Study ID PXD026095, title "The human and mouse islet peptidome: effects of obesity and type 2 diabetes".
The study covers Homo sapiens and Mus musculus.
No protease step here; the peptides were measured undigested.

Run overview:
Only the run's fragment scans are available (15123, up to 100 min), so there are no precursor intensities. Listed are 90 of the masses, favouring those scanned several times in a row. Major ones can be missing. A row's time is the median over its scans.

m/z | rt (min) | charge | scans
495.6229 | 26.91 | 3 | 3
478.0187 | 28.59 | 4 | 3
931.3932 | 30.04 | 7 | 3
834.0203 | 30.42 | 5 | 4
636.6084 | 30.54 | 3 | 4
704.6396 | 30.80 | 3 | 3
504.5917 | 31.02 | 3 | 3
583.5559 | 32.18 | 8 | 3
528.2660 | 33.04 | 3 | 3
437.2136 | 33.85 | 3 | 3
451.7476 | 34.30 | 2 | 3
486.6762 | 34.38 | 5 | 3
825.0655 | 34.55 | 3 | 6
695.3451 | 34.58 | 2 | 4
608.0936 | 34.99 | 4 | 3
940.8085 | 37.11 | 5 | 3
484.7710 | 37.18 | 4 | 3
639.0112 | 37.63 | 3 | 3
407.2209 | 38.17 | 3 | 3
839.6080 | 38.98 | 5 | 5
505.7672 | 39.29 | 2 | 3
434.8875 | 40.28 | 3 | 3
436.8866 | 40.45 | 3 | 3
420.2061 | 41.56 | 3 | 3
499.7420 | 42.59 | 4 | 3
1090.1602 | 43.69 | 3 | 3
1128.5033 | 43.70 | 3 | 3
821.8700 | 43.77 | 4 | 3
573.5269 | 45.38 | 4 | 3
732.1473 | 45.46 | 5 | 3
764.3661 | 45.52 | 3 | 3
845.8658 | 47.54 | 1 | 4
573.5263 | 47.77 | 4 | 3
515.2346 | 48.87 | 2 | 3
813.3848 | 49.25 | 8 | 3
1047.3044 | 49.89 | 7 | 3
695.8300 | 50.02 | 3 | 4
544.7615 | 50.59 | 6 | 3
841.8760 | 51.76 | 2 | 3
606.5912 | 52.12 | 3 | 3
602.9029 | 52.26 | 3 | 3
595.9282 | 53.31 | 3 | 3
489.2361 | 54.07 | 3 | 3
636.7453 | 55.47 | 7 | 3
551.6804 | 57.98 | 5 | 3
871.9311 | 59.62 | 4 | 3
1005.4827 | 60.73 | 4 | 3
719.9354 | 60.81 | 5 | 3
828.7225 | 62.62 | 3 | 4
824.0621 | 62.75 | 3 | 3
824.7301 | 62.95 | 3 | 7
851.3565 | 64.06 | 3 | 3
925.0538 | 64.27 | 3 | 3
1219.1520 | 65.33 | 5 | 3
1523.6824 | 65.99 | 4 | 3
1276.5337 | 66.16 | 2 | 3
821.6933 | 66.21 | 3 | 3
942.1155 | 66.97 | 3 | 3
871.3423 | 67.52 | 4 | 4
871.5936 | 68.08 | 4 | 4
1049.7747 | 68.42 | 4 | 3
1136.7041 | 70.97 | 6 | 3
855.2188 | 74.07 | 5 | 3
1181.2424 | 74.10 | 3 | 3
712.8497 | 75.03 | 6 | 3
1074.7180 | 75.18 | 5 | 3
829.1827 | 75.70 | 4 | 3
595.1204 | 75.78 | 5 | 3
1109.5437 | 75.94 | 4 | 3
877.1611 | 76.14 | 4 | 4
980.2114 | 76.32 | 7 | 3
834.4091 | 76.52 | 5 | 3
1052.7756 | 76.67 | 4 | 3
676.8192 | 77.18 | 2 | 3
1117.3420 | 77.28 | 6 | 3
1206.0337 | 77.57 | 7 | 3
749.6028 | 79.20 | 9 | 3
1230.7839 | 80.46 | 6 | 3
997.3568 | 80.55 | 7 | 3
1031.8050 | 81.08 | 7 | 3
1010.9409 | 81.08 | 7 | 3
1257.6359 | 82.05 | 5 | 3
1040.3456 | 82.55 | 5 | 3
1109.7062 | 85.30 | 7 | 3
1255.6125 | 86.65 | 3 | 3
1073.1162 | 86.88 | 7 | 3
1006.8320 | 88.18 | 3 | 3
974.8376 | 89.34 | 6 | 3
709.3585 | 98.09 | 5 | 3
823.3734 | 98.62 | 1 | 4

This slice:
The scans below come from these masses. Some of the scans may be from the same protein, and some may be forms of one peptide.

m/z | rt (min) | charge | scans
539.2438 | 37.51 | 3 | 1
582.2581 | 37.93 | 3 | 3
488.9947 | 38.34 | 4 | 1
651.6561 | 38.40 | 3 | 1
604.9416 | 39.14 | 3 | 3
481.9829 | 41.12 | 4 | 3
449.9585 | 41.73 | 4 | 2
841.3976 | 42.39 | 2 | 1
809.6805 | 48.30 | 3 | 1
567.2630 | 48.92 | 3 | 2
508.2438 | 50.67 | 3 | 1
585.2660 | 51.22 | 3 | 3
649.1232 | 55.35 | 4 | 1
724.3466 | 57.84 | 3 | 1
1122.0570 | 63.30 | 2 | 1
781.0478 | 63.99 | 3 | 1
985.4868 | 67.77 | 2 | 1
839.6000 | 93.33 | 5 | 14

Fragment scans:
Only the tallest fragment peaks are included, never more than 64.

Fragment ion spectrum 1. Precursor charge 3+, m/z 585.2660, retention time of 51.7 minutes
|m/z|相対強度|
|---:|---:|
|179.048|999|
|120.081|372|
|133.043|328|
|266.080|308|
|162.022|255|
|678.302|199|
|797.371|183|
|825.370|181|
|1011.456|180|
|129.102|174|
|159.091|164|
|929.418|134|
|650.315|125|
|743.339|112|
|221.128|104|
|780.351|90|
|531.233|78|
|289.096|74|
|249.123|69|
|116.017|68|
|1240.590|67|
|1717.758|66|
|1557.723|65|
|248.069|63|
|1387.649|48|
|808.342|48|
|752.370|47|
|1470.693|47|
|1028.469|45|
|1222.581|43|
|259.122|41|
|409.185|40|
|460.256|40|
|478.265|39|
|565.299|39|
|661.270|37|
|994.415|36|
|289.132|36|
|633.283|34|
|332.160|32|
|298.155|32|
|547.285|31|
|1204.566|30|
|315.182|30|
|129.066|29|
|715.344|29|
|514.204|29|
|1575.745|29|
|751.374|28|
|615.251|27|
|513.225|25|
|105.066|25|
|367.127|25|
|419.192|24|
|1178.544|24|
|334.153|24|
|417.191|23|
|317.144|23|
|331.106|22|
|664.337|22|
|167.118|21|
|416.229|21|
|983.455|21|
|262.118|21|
Interpretation: AGC[Carbamidomethyl]KNFFWKTFTSC[Carbamidomethyl]
Match confidence: 99%
Competing matches: none in contention
Fragment annotation:
  179.048 y1
  266.080 y2
  367.127 y3
  743.339 y6
  929.418 y7
  129.066 b2
  289.096 b3
  417.191 b4
  531.233 b5
  678.302 b6
  825.370 b7
  1011.456 b8
  1240.590 b10
  1387.649 b11
  1575.745 b13
  248.069 y2-18
  513.225 b5-18
  661.270 b6-17
  808.342 b7-17
  994.415 b8-17
  1222.581 b10-18
  1470.693 b12-18
  1557.723 b13-18
  797.371 a7
  983.455 a8
  221.128 int. TF-28
  249.123 int. TF
  262.118 int. NF
  289.132 int. C[Carbamidomethyl]K
  315.182 int. WK
  334.153 int. FW
  409.185 int. NFF
  416.229 int. WKT
  478.265 int. KTFT
  120.081 F immonium
  133.043 C(cam) immonium
  159.091 W immonium

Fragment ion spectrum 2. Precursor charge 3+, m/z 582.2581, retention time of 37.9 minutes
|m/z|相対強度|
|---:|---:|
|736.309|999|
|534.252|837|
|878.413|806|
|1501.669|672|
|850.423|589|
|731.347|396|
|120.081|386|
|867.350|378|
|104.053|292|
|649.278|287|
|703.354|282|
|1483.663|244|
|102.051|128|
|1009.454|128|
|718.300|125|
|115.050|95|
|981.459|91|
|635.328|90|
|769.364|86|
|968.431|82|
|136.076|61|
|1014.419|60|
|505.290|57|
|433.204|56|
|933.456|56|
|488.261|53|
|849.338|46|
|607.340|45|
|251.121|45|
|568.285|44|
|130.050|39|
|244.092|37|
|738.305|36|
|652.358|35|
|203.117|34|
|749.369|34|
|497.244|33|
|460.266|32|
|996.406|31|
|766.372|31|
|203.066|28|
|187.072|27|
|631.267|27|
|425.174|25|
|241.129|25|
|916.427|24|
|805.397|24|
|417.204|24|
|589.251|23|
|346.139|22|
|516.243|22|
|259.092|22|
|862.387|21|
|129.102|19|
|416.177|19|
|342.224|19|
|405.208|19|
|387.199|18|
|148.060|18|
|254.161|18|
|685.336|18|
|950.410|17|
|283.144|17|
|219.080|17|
Interpretation: GGEPRAYFMSDTREE
Match confidence: 99%
Competing matches: none in contention
Fragment annotation:
  148.060 y1
  433.204 y3
  534.252 y4
  649.278 y5
  736.309 y6
  867.350 y7
  1014.419 y8
  1501.669 y12
  115.050 b2
  244.092 b3
  497.244 b5
  568.285 b6
  731.347 b7
  878.413 b8
  1009.454 b9
  130.050 y1-18
  259.092 y2-18
  416.177 y3-17
  516.243 y4-18
  631.267 y5-18
  718.300 y6-18
  849.338 y7-18
  425.174 y7-18^2
  996.406 y8-18
  1483.663 y12-18
  703.354 a7
  850.423 a8
  981.459 a9
  187.072 int. GE
  203.066 int. SD
  219.080 int. MS
  254.161 int. PR
  387.199 int. TRE
  488.261 int. PRAY
  635.328 int. PRAYF
  766.372 int. PRAYFM
  104.053 M immonium
  120.081 F immonium
  136.076 Y immonium

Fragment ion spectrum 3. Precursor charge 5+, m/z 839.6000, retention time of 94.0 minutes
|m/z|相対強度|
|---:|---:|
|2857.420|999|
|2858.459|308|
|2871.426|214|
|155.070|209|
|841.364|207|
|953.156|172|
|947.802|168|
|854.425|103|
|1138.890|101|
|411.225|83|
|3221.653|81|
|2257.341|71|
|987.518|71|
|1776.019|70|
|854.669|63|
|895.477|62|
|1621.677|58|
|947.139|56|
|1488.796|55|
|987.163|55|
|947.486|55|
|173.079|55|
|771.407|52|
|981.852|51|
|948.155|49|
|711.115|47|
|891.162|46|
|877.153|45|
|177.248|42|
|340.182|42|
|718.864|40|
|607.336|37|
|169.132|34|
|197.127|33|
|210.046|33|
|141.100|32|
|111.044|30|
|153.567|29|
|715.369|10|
Interpretation: unassigned

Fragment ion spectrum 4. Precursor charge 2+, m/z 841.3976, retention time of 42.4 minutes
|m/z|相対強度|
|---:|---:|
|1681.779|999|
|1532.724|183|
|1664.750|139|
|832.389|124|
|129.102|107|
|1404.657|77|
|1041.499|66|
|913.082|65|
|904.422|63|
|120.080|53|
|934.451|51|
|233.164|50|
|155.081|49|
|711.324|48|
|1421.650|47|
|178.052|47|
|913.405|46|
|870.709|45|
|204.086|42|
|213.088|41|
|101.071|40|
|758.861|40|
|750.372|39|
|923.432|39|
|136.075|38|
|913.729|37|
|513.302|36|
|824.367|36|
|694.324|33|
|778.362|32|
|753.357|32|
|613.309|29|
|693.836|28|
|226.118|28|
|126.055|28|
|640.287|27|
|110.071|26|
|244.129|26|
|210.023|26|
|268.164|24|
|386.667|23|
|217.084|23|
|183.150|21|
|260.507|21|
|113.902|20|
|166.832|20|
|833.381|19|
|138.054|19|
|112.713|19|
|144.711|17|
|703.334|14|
Interpretation: FLGEGHHRVQENQM
Match confidence: 90%
Competing matches: none in contention
Fragment annotation:
  904.422 y7
  1041.499 y8
  1421.650 y12
  711.324 y12^2
  778.362 b7
  934.451 b8
  1404.657 b12
  1532.724 b13
  758.861 y13-18^2
  693.836 b12-18^2
  694.324 b12-17^2
  233.164 a2
  832.389 prec-18^2
  1681.779 prec
  101.071 Q immonium
  110.071 H immonium
  120.080 F immonium

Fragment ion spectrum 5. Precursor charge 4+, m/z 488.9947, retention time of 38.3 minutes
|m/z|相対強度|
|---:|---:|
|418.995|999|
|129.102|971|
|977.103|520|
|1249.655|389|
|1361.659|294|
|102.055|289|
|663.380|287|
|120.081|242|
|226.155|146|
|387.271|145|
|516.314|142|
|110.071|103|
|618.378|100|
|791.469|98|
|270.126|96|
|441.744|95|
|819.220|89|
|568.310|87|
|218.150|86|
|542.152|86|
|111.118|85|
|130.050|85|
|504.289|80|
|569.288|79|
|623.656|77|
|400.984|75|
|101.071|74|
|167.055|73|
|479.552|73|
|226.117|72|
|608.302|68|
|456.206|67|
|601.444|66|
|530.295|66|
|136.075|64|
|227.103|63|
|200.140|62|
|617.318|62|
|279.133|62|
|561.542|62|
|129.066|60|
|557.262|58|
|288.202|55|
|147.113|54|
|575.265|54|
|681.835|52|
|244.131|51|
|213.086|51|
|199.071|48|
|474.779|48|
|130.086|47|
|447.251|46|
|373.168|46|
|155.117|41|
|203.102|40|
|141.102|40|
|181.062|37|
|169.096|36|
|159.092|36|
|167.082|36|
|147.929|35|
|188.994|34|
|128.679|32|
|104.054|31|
Interpretation: DKETTENENTKFEVRL
Match confidence: 99%
Competing matches: none in contention
Fragment annotation:
  288.202 y2
  387.271 y3
  516.314 y4
  663.380 y5
  791.469 y6
  568.310 y9^2
  1249.655 y10
  244.131 b2
  373.168 b3
  575.265 b5
  1361.659 y11-17
  226.117 b2-18
  227.103 b2-17
  456.206 b4-18
  557.262 b5-18
  279.133 b5-18^2
  102.055 E immonium
  120.081 F immonium

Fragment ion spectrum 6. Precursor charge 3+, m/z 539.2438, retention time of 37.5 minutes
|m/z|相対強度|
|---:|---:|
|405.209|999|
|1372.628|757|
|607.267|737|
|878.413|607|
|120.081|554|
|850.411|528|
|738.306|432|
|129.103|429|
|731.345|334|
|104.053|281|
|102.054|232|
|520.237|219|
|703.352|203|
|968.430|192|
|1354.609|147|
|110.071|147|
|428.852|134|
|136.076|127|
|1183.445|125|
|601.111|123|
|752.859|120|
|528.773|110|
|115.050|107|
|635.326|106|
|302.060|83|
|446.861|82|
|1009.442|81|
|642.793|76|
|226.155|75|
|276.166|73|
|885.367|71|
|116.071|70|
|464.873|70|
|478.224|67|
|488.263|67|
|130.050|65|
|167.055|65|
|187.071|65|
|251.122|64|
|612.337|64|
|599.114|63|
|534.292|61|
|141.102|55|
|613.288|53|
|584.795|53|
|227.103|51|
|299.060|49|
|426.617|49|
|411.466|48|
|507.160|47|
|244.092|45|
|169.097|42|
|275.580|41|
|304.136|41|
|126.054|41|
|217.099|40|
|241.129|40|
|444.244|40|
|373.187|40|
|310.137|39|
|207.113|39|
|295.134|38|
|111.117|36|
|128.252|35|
Relative to scan 2, the neutral mass is about 129.04 Da lighter. Shared peaks include scan 2's b2, b3, b7, b8 and b9. Moved by the same mass: that scan's y4 to 405.209 (y3 here), y5 to 520.237 (y4 here), y6 to 607.267 (y5 here), y7 to 738.306 (y6 here), y8 to 885.367 (y7 here).
Interpretation: GGEPRAYFMSDTRE
Match confidence: 99%
Competing matches: none in contention
Fragment annotation:
  405.209 y3
  520.237 y4
  607.267 y5
  304.136 y5^2
  738.306 y6
  885.367 y7
  1372.628 y11
  115.050 b2
  244.092 b3
  731.345 b7
  878.413 b8
  1009.442 b9
  130.050 y1-18
  295.134 y5-18^2
  1354.609 y11-18
  703.352 a7
  187.071 int. GE
  227.103 int. EP
  488.263 int. PRAY
  635.326 int. PRAYF
  102.054 E immonium
  104.053 M immonium
  120.081 F immonium
  136.076 Y immonium

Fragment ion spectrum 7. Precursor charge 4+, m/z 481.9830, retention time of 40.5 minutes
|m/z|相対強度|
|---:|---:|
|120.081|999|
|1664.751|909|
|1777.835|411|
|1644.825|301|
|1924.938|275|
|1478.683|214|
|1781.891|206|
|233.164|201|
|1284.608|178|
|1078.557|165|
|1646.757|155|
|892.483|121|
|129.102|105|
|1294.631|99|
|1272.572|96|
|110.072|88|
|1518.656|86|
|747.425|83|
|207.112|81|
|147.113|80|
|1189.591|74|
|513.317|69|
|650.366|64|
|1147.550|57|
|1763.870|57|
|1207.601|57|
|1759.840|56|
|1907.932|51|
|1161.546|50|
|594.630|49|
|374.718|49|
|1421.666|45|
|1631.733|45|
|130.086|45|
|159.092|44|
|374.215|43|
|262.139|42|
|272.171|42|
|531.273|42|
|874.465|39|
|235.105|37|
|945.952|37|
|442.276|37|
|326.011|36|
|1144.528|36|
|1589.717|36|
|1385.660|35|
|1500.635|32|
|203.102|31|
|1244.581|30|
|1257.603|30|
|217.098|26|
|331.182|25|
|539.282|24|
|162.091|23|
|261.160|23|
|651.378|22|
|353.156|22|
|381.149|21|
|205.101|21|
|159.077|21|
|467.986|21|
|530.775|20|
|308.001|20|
Against scan 4, this peptide measures about 243.12 Da heavier. Shifted by that mass: that scan's y7 to 1147.550 (y9 here), y8 to 1284.608 (y10 here), y12 to 1664.751 (y14 here).
Interpretation: FLGEGHHRVQENQMDK
Match confidence: 99%
Competing matches: none in contention
Fragment annotation:
  147.113 y1
  262.139 y2
  1147.550 y9
  1284.608 y10
  1421.666 y11
  1478.683 y12
  1664.751 y14
  1777.835 y15
  261.160 b2
  129.102 y1-18
  130.086 y1-17
  1589.717 y13-18
  1759.840 y15-18
  1646.757 b14-17
  233.164 a2
  381.149 int. GEGH
  110.072 H immonium
  120.081 F immonium

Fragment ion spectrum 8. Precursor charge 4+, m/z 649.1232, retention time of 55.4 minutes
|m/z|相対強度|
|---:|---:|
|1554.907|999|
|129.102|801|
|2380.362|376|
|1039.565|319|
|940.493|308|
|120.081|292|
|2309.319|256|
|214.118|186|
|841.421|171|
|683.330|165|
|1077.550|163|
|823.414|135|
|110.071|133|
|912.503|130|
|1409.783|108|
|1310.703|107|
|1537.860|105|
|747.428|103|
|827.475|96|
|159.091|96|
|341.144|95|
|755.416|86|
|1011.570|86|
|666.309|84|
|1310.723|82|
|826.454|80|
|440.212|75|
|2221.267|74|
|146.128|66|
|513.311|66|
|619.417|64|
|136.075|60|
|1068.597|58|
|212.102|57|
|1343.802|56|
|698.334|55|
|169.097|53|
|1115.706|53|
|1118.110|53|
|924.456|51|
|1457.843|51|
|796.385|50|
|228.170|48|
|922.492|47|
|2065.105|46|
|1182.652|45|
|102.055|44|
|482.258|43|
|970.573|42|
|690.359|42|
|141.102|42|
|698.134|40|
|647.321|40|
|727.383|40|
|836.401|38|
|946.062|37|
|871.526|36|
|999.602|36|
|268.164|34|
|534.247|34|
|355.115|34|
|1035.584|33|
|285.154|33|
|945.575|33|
Interpretation: GGVASGFKHVVPNEVVVQRLFQVK-[Amidated]
Match confidence: 99%
Competing matches: none in contention
Fragment annotation:
  146.128 y1
  1115.706 y9
  1343.802 y11
  1457.843 y12
  1554.907 y13
  945.575 y16^2
  2309.319 y20
  2380.362 y21
  214.118 b3
  285.154 b4
  841.421 b9
  940.493 b10
  1039.565 b11
  690.359 b14^2
  2221.267 b21
  129.102 y1-17
  228.170 y2-17
  999.602 y8-17
  1537.860 y13-17
  823.414 b9-18
  922.492 b10-18
  912.503 a10
  1011.570 a11
  212.102 int. PN
  341.144 int. PNE
  440.212 int. VPNE
  102.055 E immonium
  110.071 H immonium
  120.081 F immonium

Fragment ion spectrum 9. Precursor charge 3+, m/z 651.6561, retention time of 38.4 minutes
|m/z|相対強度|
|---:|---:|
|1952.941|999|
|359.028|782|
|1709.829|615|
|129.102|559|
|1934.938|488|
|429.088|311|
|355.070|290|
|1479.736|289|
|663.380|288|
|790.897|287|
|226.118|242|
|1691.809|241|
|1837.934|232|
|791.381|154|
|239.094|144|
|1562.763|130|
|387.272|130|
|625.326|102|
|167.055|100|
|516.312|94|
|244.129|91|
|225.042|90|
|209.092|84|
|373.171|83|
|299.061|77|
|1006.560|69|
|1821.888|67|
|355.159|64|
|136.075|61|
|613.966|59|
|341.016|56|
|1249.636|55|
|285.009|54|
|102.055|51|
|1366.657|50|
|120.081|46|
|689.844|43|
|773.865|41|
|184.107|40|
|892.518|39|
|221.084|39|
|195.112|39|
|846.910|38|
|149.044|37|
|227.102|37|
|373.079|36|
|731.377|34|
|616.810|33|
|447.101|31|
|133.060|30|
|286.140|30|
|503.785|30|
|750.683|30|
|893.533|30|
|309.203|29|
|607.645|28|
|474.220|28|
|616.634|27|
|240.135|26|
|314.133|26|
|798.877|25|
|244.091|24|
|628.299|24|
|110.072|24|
Same neutral mass as scan 5, in a different charge state and at about the same time. The peaks in common include scan 5's b2, b3, y3, y4, y5 and y10.
Interpretation: DKETTENENTKFEVRL
Match confidence: 99%
Competing matches: none in contention
Fragment annotation:
  387.272 y3
  516.312 y4
  663.380 y5
  892.518 y7
  1006.560 y8
  503.785 y8^2
  1249.636 y10
  625.326 y10^2
  689.844 y11^2
  1479.736 y12
  790.897 y13^2
  1709.829 y14
  1837.934 y15
  244.129 b2
  373.171 b3
  474.220 b4
  616.810 y10-17^2
  731.377 y12-18^2
  1562.763 y13-18
  1691.809 y14-18
  846.910 y14-17^2
  226.118 b2-18
  227.102 b2-17
  355.159 b3-18
  1952.941 prec
  244.091 int. EN
  102.055 E immonium
  120.081 F immonium

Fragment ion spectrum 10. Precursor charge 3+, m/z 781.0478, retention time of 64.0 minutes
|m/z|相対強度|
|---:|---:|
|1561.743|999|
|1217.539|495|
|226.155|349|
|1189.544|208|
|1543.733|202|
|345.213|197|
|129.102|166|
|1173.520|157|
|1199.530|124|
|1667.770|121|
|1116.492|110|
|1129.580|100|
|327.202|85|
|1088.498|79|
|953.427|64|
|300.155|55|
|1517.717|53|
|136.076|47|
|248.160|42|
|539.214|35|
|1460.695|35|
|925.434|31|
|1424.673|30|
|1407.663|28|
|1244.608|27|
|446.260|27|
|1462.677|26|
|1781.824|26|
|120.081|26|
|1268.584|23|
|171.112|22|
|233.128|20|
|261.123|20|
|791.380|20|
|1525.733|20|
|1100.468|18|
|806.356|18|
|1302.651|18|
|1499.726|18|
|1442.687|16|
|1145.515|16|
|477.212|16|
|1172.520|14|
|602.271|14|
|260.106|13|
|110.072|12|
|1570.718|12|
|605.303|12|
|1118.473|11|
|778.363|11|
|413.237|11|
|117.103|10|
Interpretation: LGELFNPYYDPLQWKSSHF
Match confidence: 90%
Competing matches: none in contention
Fragment annotation:
  477.212 y4
  605.303 y5
  791.380 y6
  1129.580 y9
  1244.608 y10
  1407.663 y11
  1570.718 y12
  1667.770 y13
  1781.824 y14
  171.112 b2
  300.155 b3
  413.237 b4
  110.072 H immonium
  120.081 F immonium
  136.076 Y immonium

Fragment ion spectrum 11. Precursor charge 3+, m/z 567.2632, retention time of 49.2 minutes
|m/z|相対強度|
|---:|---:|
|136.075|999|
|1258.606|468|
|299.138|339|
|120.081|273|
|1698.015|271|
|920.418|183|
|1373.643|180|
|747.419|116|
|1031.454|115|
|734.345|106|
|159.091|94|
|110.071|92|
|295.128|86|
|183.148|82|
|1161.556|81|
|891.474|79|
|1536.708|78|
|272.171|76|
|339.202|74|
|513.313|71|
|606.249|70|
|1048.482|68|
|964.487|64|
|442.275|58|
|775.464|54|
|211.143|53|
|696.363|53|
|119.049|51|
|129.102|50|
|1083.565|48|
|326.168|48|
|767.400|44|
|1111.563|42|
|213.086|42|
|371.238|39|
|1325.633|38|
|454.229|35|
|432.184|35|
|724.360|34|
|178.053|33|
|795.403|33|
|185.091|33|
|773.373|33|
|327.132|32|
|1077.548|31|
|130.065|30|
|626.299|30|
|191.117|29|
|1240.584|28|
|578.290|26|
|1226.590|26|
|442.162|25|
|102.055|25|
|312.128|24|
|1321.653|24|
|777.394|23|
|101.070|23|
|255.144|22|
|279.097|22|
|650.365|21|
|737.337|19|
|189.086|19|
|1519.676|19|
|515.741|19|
Interpretation: YYDPLQWKSSHFE
Match confidence: 99%
Competing matches: none in contention
Fragment annotation:
  295.128 y2
  432.184 y3
  606.249 y5
  734.345 y6
  920.418 y7
  1048.482 y8
  1161.556 y9
  1258.606 y10
  1373.643 y11
  1536.708 y12
  327.132 b2
  442.162 b3
  1031.454 y8-17
  515.741 y8-18^2
  1519.676 y12-17
  299.138 a2
  183.148 int. PL-28
  185.091 int. DP-28
  211.143 int. PL
  213.086 int. DP
  279.097 int. YD
  312.128 int. SSH
  326.168 int. DPL
  339.202 int. PLQ
  454.229 int. DPLQ
  101.070 Q immonium
  102.055 E immonium
  110.071 H immonium
  120.081 F immonium
  136.075 Y immonium
  159.091 W immonium

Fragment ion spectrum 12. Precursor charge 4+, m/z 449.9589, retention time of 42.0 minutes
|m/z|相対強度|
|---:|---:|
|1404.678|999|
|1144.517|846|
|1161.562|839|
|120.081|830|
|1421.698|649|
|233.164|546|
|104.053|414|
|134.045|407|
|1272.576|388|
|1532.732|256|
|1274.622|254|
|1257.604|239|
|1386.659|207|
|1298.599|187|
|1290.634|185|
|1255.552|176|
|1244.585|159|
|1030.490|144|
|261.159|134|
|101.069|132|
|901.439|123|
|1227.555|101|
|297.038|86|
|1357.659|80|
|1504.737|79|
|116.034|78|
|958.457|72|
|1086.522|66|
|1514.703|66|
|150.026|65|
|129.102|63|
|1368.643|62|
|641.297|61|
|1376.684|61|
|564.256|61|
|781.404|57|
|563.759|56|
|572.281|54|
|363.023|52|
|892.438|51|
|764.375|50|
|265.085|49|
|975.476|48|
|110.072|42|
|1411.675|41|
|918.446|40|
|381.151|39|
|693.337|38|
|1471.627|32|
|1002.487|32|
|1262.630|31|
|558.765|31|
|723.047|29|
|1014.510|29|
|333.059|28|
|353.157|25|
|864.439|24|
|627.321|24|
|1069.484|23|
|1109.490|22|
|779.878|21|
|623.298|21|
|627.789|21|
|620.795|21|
Interpretation: FLGEGHHRVQENQMD
Match confidence: 90%
Competing matches: none in contention
Fragment annotation:
  134.045 y1
  265.085 y2
  261.159 b2
  641.297 b6
  1290.634 b11
  1404.678 b12
  1532.732 b13
  116.034 y1-18
  623.298 b6-18
  1386.659 b12-18
  233.164 a2
  1262.630 a11
  1376.684 a12
  1504.737 a13
  381.151 int. GEGH
  101.069 Q immonium
  104.053 M immonium
  110.072 H immonium
  120.081 F immonium

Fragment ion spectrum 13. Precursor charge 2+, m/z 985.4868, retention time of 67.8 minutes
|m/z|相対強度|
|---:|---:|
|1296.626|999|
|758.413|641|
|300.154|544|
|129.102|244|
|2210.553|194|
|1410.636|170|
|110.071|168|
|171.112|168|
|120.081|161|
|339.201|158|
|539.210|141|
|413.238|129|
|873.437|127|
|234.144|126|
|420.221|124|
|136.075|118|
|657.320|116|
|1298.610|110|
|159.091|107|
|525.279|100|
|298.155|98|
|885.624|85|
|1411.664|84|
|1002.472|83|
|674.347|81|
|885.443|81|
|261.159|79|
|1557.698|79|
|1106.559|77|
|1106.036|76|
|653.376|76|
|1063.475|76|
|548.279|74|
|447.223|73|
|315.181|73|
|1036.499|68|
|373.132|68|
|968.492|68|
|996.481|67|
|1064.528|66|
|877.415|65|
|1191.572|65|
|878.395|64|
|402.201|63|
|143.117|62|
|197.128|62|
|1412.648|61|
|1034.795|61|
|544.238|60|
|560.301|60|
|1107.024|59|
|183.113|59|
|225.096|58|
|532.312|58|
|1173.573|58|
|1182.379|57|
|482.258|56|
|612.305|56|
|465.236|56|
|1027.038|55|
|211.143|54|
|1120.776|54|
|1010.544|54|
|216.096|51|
Relative to scan 10, this peptide measures about 371.16 Da lighter. The peaks in common include scan 10's b2, b3 and b4. Moved by the same mass: that scan's y5 to 234.144 (y2 here), y6 to 420.221 (y3 here), y9 to 758.413 (y6 here), y10 to 873.437 (y7 here), y11 to 1036.499 (y8 here).
Interpretation: LGELFNPYYDPLQWKS
Match confidence: 99%
Competing matches: none in contention
Fragment annotation:
  234.144 y2
  420.221 y3
  548.279 y4
  758.413 y6
  873.437 y7
  1036.499 y8
  1296.626 y10
  171.112 b2
  300.154 b3
  413.238 b4
  560.301 b5
  674.347 b6
  657.320 b6-17
  143.117 a2
  532.312 a5
  211.143 int. PL
  261.159 int. LF
  315.181 int. WK
  339.201 int. PLQ
  447.223 int. GELF
  525.279 int. PLQW
  539.210 int. PYYD
  653.376 int. PLQWK
  120.081 F immonium
  136.075 Y immonium
  159.091 W immonium

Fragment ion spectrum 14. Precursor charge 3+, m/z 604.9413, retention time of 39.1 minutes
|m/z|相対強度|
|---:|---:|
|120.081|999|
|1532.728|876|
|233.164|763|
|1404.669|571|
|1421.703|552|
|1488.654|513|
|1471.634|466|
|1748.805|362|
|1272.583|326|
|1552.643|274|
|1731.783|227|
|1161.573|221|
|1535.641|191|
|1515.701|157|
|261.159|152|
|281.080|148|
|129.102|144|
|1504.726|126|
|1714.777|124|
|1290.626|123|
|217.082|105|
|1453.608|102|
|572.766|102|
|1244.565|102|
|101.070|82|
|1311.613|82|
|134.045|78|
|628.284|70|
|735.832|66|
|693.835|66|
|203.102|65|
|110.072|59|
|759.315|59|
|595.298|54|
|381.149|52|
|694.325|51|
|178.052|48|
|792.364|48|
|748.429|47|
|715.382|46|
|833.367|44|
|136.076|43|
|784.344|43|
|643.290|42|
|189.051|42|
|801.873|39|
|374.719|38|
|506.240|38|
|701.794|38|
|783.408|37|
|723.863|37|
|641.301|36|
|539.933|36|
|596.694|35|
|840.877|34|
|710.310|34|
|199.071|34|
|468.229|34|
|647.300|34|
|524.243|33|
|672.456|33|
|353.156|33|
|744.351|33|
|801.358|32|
Relative to scan 12, the neutral mass is about 16.00 Da heavier. Shared peaks include that scan's b2, b6, b11, b12, b13 and y1. Shifted by that mass: that scan's y2 to 281.080.
Interpretation: FLGEGHHRVQENQM[Oxidation]D
Match confidence: 99%
Competing matches: none in contention
Fragment annotation:
  134.045 y1
  281.080 y2
  1552.643 y13
  833.367 y14^2
  261.159 b2
  641.301 b6
  1161.573 b10
  1290.626 b11
  1404.669 b12
  1532.728 b13
  217.082 y2-64
  1488.654 y13-64
  1535.641 y13-17
  693.835 b12-18^2
  694.325 b12-17^2
  1515.701 b13-17
  233.164 a2
  1504.726 a13
  381.149 int. GEGH
  101.070 Q immonium
  110.072 H immonium
  120.081 F immonium

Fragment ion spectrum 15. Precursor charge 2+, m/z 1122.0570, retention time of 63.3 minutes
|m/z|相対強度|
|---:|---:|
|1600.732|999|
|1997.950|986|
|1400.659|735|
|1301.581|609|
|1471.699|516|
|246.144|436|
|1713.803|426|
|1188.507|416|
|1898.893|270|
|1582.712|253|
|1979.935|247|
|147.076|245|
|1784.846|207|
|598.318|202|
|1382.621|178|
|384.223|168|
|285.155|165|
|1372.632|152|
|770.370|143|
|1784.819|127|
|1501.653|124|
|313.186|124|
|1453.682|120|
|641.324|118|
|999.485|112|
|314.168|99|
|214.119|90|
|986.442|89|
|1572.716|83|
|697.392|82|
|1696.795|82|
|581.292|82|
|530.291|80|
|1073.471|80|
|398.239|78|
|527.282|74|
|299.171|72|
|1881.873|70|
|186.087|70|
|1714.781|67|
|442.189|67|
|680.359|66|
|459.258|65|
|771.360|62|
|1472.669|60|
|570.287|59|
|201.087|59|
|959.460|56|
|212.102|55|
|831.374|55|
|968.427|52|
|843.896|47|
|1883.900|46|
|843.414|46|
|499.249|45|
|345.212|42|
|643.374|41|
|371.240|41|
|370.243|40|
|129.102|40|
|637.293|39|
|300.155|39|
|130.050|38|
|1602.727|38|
Interpretation: NPTEKAESESDLVAEIANVVQ
Match confidence: 99%
Competing matches: none in contention
Fragment annotation:
  147.076 y1
  246.144 y2
  345.212 y3
  459.258 y4
  530.291 y5
  643.374 y6
  212.102 b2
  442.189 b4
  570.287 b5
  641.324 b6
  770.370 b7
  986.442 b9
  1073.471 b10
  1188.507 b11
  1301.581 b12
  1400.659 b13
  1471.699 b14
  1600.732 b15
  1713.803 b16
  1784.846 b17
  1898.893 b18
  1997.950 b19
  999.485 b19^2
  130.050 y1-17
  968.427 b9-18
  1382.621 b13-18
  1453.682 b14-18
  1582.712 b15-18
  1696.795 b16-17
  1881.873 b18-17
  1979.935 b19-18
  285.155 a3
  186.087 int. AN
  201.087 int. AE
  214.119 int. NV
  299.171 int. IAN
  300.155 int. VAE
  313.186 int. NVV
  314.168 int. AEI
  384.223 int. ANVV
  398.239 int. IANV
  527.282 int. PTEKA

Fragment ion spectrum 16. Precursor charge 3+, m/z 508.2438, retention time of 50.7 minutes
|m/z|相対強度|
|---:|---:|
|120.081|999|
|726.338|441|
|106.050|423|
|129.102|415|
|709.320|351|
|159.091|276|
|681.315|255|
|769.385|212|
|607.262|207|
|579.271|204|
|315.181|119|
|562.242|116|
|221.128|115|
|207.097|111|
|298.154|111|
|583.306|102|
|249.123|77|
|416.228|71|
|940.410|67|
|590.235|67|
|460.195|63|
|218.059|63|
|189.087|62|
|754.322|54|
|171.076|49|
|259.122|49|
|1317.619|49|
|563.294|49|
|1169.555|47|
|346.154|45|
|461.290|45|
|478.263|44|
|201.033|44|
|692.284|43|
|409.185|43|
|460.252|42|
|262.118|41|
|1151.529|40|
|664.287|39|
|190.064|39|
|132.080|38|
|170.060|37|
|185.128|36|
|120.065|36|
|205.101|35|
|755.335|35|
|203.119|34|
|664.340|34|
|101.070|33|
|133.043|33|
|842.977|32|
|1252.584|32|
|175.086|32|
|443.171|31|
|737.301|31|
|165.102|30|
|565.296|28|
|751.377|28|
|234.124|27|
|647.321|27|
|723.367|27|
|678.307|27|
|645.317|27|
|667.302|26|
Interpretation: GC[Carbamidomethyl]KNFFWKTFTS
Match confidence: 99%
Competing matches: none in contention
Fragment annotation:
  106.050 y1
  207.097 y2
  583.306 y5
  769.385 y6
  218.059 b2
  346.154 b3
  460.195 b4
  607.262 b5
  940.410 b7
  1169.555 b9
  189.087 y2-18
  565.296 y5-18
  751.377 y6-18
  443.171 b4-17
  590.235 b5-17
  737.301 b6-17
  190.064 a2
  579.271 a5
  221.128 int. TF-28
  234.124 int. NF-28
  249.123 int. TF
  262.118 int. NF
  315.181 int. WK
  409.185 int. NFF
  416.228 int. WKT
  478.263 int. KTFT
  563.294 int. FWKT
  120.081 F immonium
  133.043 C(cam) immonium
  159.091 W immonium

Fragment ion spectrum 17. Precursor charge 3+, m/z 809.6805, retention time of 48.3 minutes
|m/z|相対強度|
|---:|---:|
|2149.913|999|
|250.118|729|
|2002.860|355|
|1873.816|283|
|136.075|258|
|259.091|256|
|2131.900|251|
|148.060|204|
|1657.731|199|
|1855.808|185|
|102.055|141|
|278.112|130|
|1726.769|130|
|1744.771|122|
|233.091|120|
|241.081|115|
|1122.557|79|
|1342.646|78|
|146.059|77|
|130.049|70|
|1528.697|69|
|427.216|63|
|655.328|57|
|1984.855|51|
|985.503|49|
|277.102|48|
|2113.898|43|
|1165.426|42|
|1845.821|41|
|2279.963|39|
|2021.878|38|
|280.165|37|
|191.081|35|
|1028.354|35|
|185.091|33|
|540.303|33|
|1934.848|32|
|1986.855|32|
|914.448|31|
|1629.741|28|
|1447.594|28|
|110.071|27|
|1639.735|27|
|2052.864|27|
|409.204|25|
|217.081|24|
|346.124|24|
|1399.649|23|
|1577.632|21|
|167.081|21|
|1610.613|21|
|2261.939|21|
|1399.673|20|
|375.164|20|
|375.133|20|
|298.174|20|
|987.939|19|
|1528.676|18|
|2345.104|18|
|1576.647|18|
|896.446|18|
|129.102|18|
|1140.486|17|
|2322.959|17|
Interpretation: NYPSLELDKMAHGYGEESEEE
Match confidence: 90%
Competing matches: none in contention
Fragment annotation:
  148.060 y1
  277.102 y2
  1165.426 y10
  1610.613 y14
  2052.864 y18
  2149.913 y19
  278.112 b2
  375.164 b3
  1399.673 b12
  1934.848 b17
  2021.878 b18
  2279.963 b20
  1140.486 b20^2
  130.049 y1-18
  259.091 y2-18
  2131.900 y19-18
  2261.939 b20-18
  250.118 a2
  167.081 int. PS-18
  185.091 int. PS
  217.081 int. ES
  280.165 int. PSL-18
  298.174 int. PSL
  346.124 int. EES
  427.216 int. PSLE
  540.303 int. PSLEL
  655.328 int. PSLELD
  102.055 E immonium
  110.071 H immonium
  136.075 Y immonium

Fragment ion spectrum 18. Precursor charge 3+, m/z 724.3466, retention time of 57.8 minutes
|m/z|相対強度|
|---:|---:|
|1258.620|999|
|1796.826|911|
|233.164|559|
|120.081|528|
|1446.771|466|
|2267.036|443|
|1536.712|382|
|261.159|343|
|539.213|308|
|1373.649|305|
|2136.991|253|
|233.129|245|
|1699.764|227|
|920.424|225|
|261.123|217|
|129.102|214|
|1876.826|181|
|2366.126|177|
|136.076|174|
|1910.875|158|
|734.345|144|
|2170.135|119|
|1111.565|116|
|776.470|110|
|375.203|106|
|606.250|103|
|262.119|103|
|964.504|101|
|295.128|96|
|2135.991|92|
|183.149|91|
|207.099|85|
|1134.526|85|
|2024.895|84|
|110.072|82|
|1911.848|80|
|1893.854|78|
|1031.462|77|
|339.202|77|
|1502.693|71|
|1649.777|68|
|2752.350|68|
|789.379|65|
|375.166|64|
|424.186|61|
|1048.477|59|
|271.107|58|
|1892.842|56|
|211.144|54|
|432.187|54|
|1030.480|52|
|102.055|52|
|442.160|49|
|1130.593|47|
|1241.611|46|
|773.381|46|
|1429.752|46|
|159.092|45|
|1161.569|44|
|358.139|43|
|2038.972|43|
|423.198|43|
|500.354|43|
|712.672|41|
Against scan 11, the neutral mass is about 471.25 Da heavier. Shared peaks include scan 11's y5, y6, y7, y8, y9, y10, y11 and y12.
Interpretation: LFNPYYDPLQWKSSHFE
Match confidence: 99%
Competing matches: none in contention
Fragment annotation:
  295.128 y2
  432.187 y3
  606.250 y5
  734.345 y6
  920.424 y7
  1048.477 y8
  1161.569 y9
  1258.620 y10
  1373.649 y11
  1536.712 y12
  1699.764 y13
  1796.826 y14
  1910.875 y15
  261.159 b2
  375.203 b3
  1030.480 y8-18
  1031.462 y8-17
  1892.842 y15-18
  1893.854 y15-17
  233.164 a2
  183.149 int. PL-28
  211.144 int. PL
  233.129 int. PY-28
  261.123 int. PY
  262.119 int. FN
  339.202 int. PLQ
  375.166 int. NPY
  424.186 int. PYY
  442.160 int. YYD
  539.213 int. PYYD
  102.055 E immonium
  110.072 H immonium
  120.081 F immonium
  136.076 Y immonium
  159.092 W immonium

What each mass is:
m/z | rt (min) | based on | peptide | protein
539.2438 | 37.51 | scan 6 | GGEPRAYFMSDTRE | CHGB
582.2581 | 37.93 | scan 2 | GGEPRAYFMSDTREE | CHGB
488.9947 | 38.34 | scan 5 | DKETTENENTKFEVRL | CHGB
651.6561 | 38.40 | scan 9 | DKETTENENTKFEVRL | CHGB
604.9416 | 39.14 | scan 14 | FLGEGHHRVQENQM[Oxidation]D | CHGB
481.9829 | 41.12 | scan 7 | FLGEGHHRVQENQMDK | CHGB
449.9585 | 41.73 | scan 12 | FLGEGHHRVQENQMD | CHGB
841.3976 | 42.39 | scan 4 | FLGEGHHRVQENQM | CHGB
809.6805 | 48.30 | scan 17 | NYPSLELDKMAHGYGEESEEE | CHGB
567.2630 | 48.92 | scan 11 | YYDPLQWKSSHFE | CHGB
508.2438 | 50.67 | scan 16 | GC[Carbamidomethyl]KNFFWKTFTS | SST
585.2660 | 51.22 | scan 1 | AGC[Carbamidomethyl]KNFFWKTFTSC[Carbamidomethyl] | SST
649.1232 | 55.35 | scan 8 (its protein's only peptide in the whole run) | GGVASGFKHVVPNEVVVQRLFQVK-[Amidated] | GSN (rests on one peptide)
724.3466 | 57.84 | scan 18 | LFNPYYDPLQWKSSHFE | CHGB
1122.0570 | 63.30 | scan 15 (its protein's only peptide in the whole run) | NPTEKAESESDLVAEIANVVQ | PAM (rests on one peptide)
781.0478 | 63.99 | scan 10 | LGELFNPYYDPLQWKSSHF | CHGB
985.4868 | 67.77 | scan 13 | LGELFNPYYDPLQWKS | CHGB
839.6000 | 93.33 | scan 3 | unknown | -

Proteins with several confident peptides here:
- Scans 1 and 16: 2 peptides of Somatostatin (SST, P61278, Homo sapiens). These scans cover residues 103-116 of its 116 residues.
- Scans 2, 4, 5, 6, 7, 9, 10, 11, 12, 13, 14, 17 and 18: 11 peptides of Secretogranin-1 (CHGB, P05060, Homo sapiens). These scans cover residues 70-85, 388-408, 423-437, 440-455 and 518-537 of its 677 residues.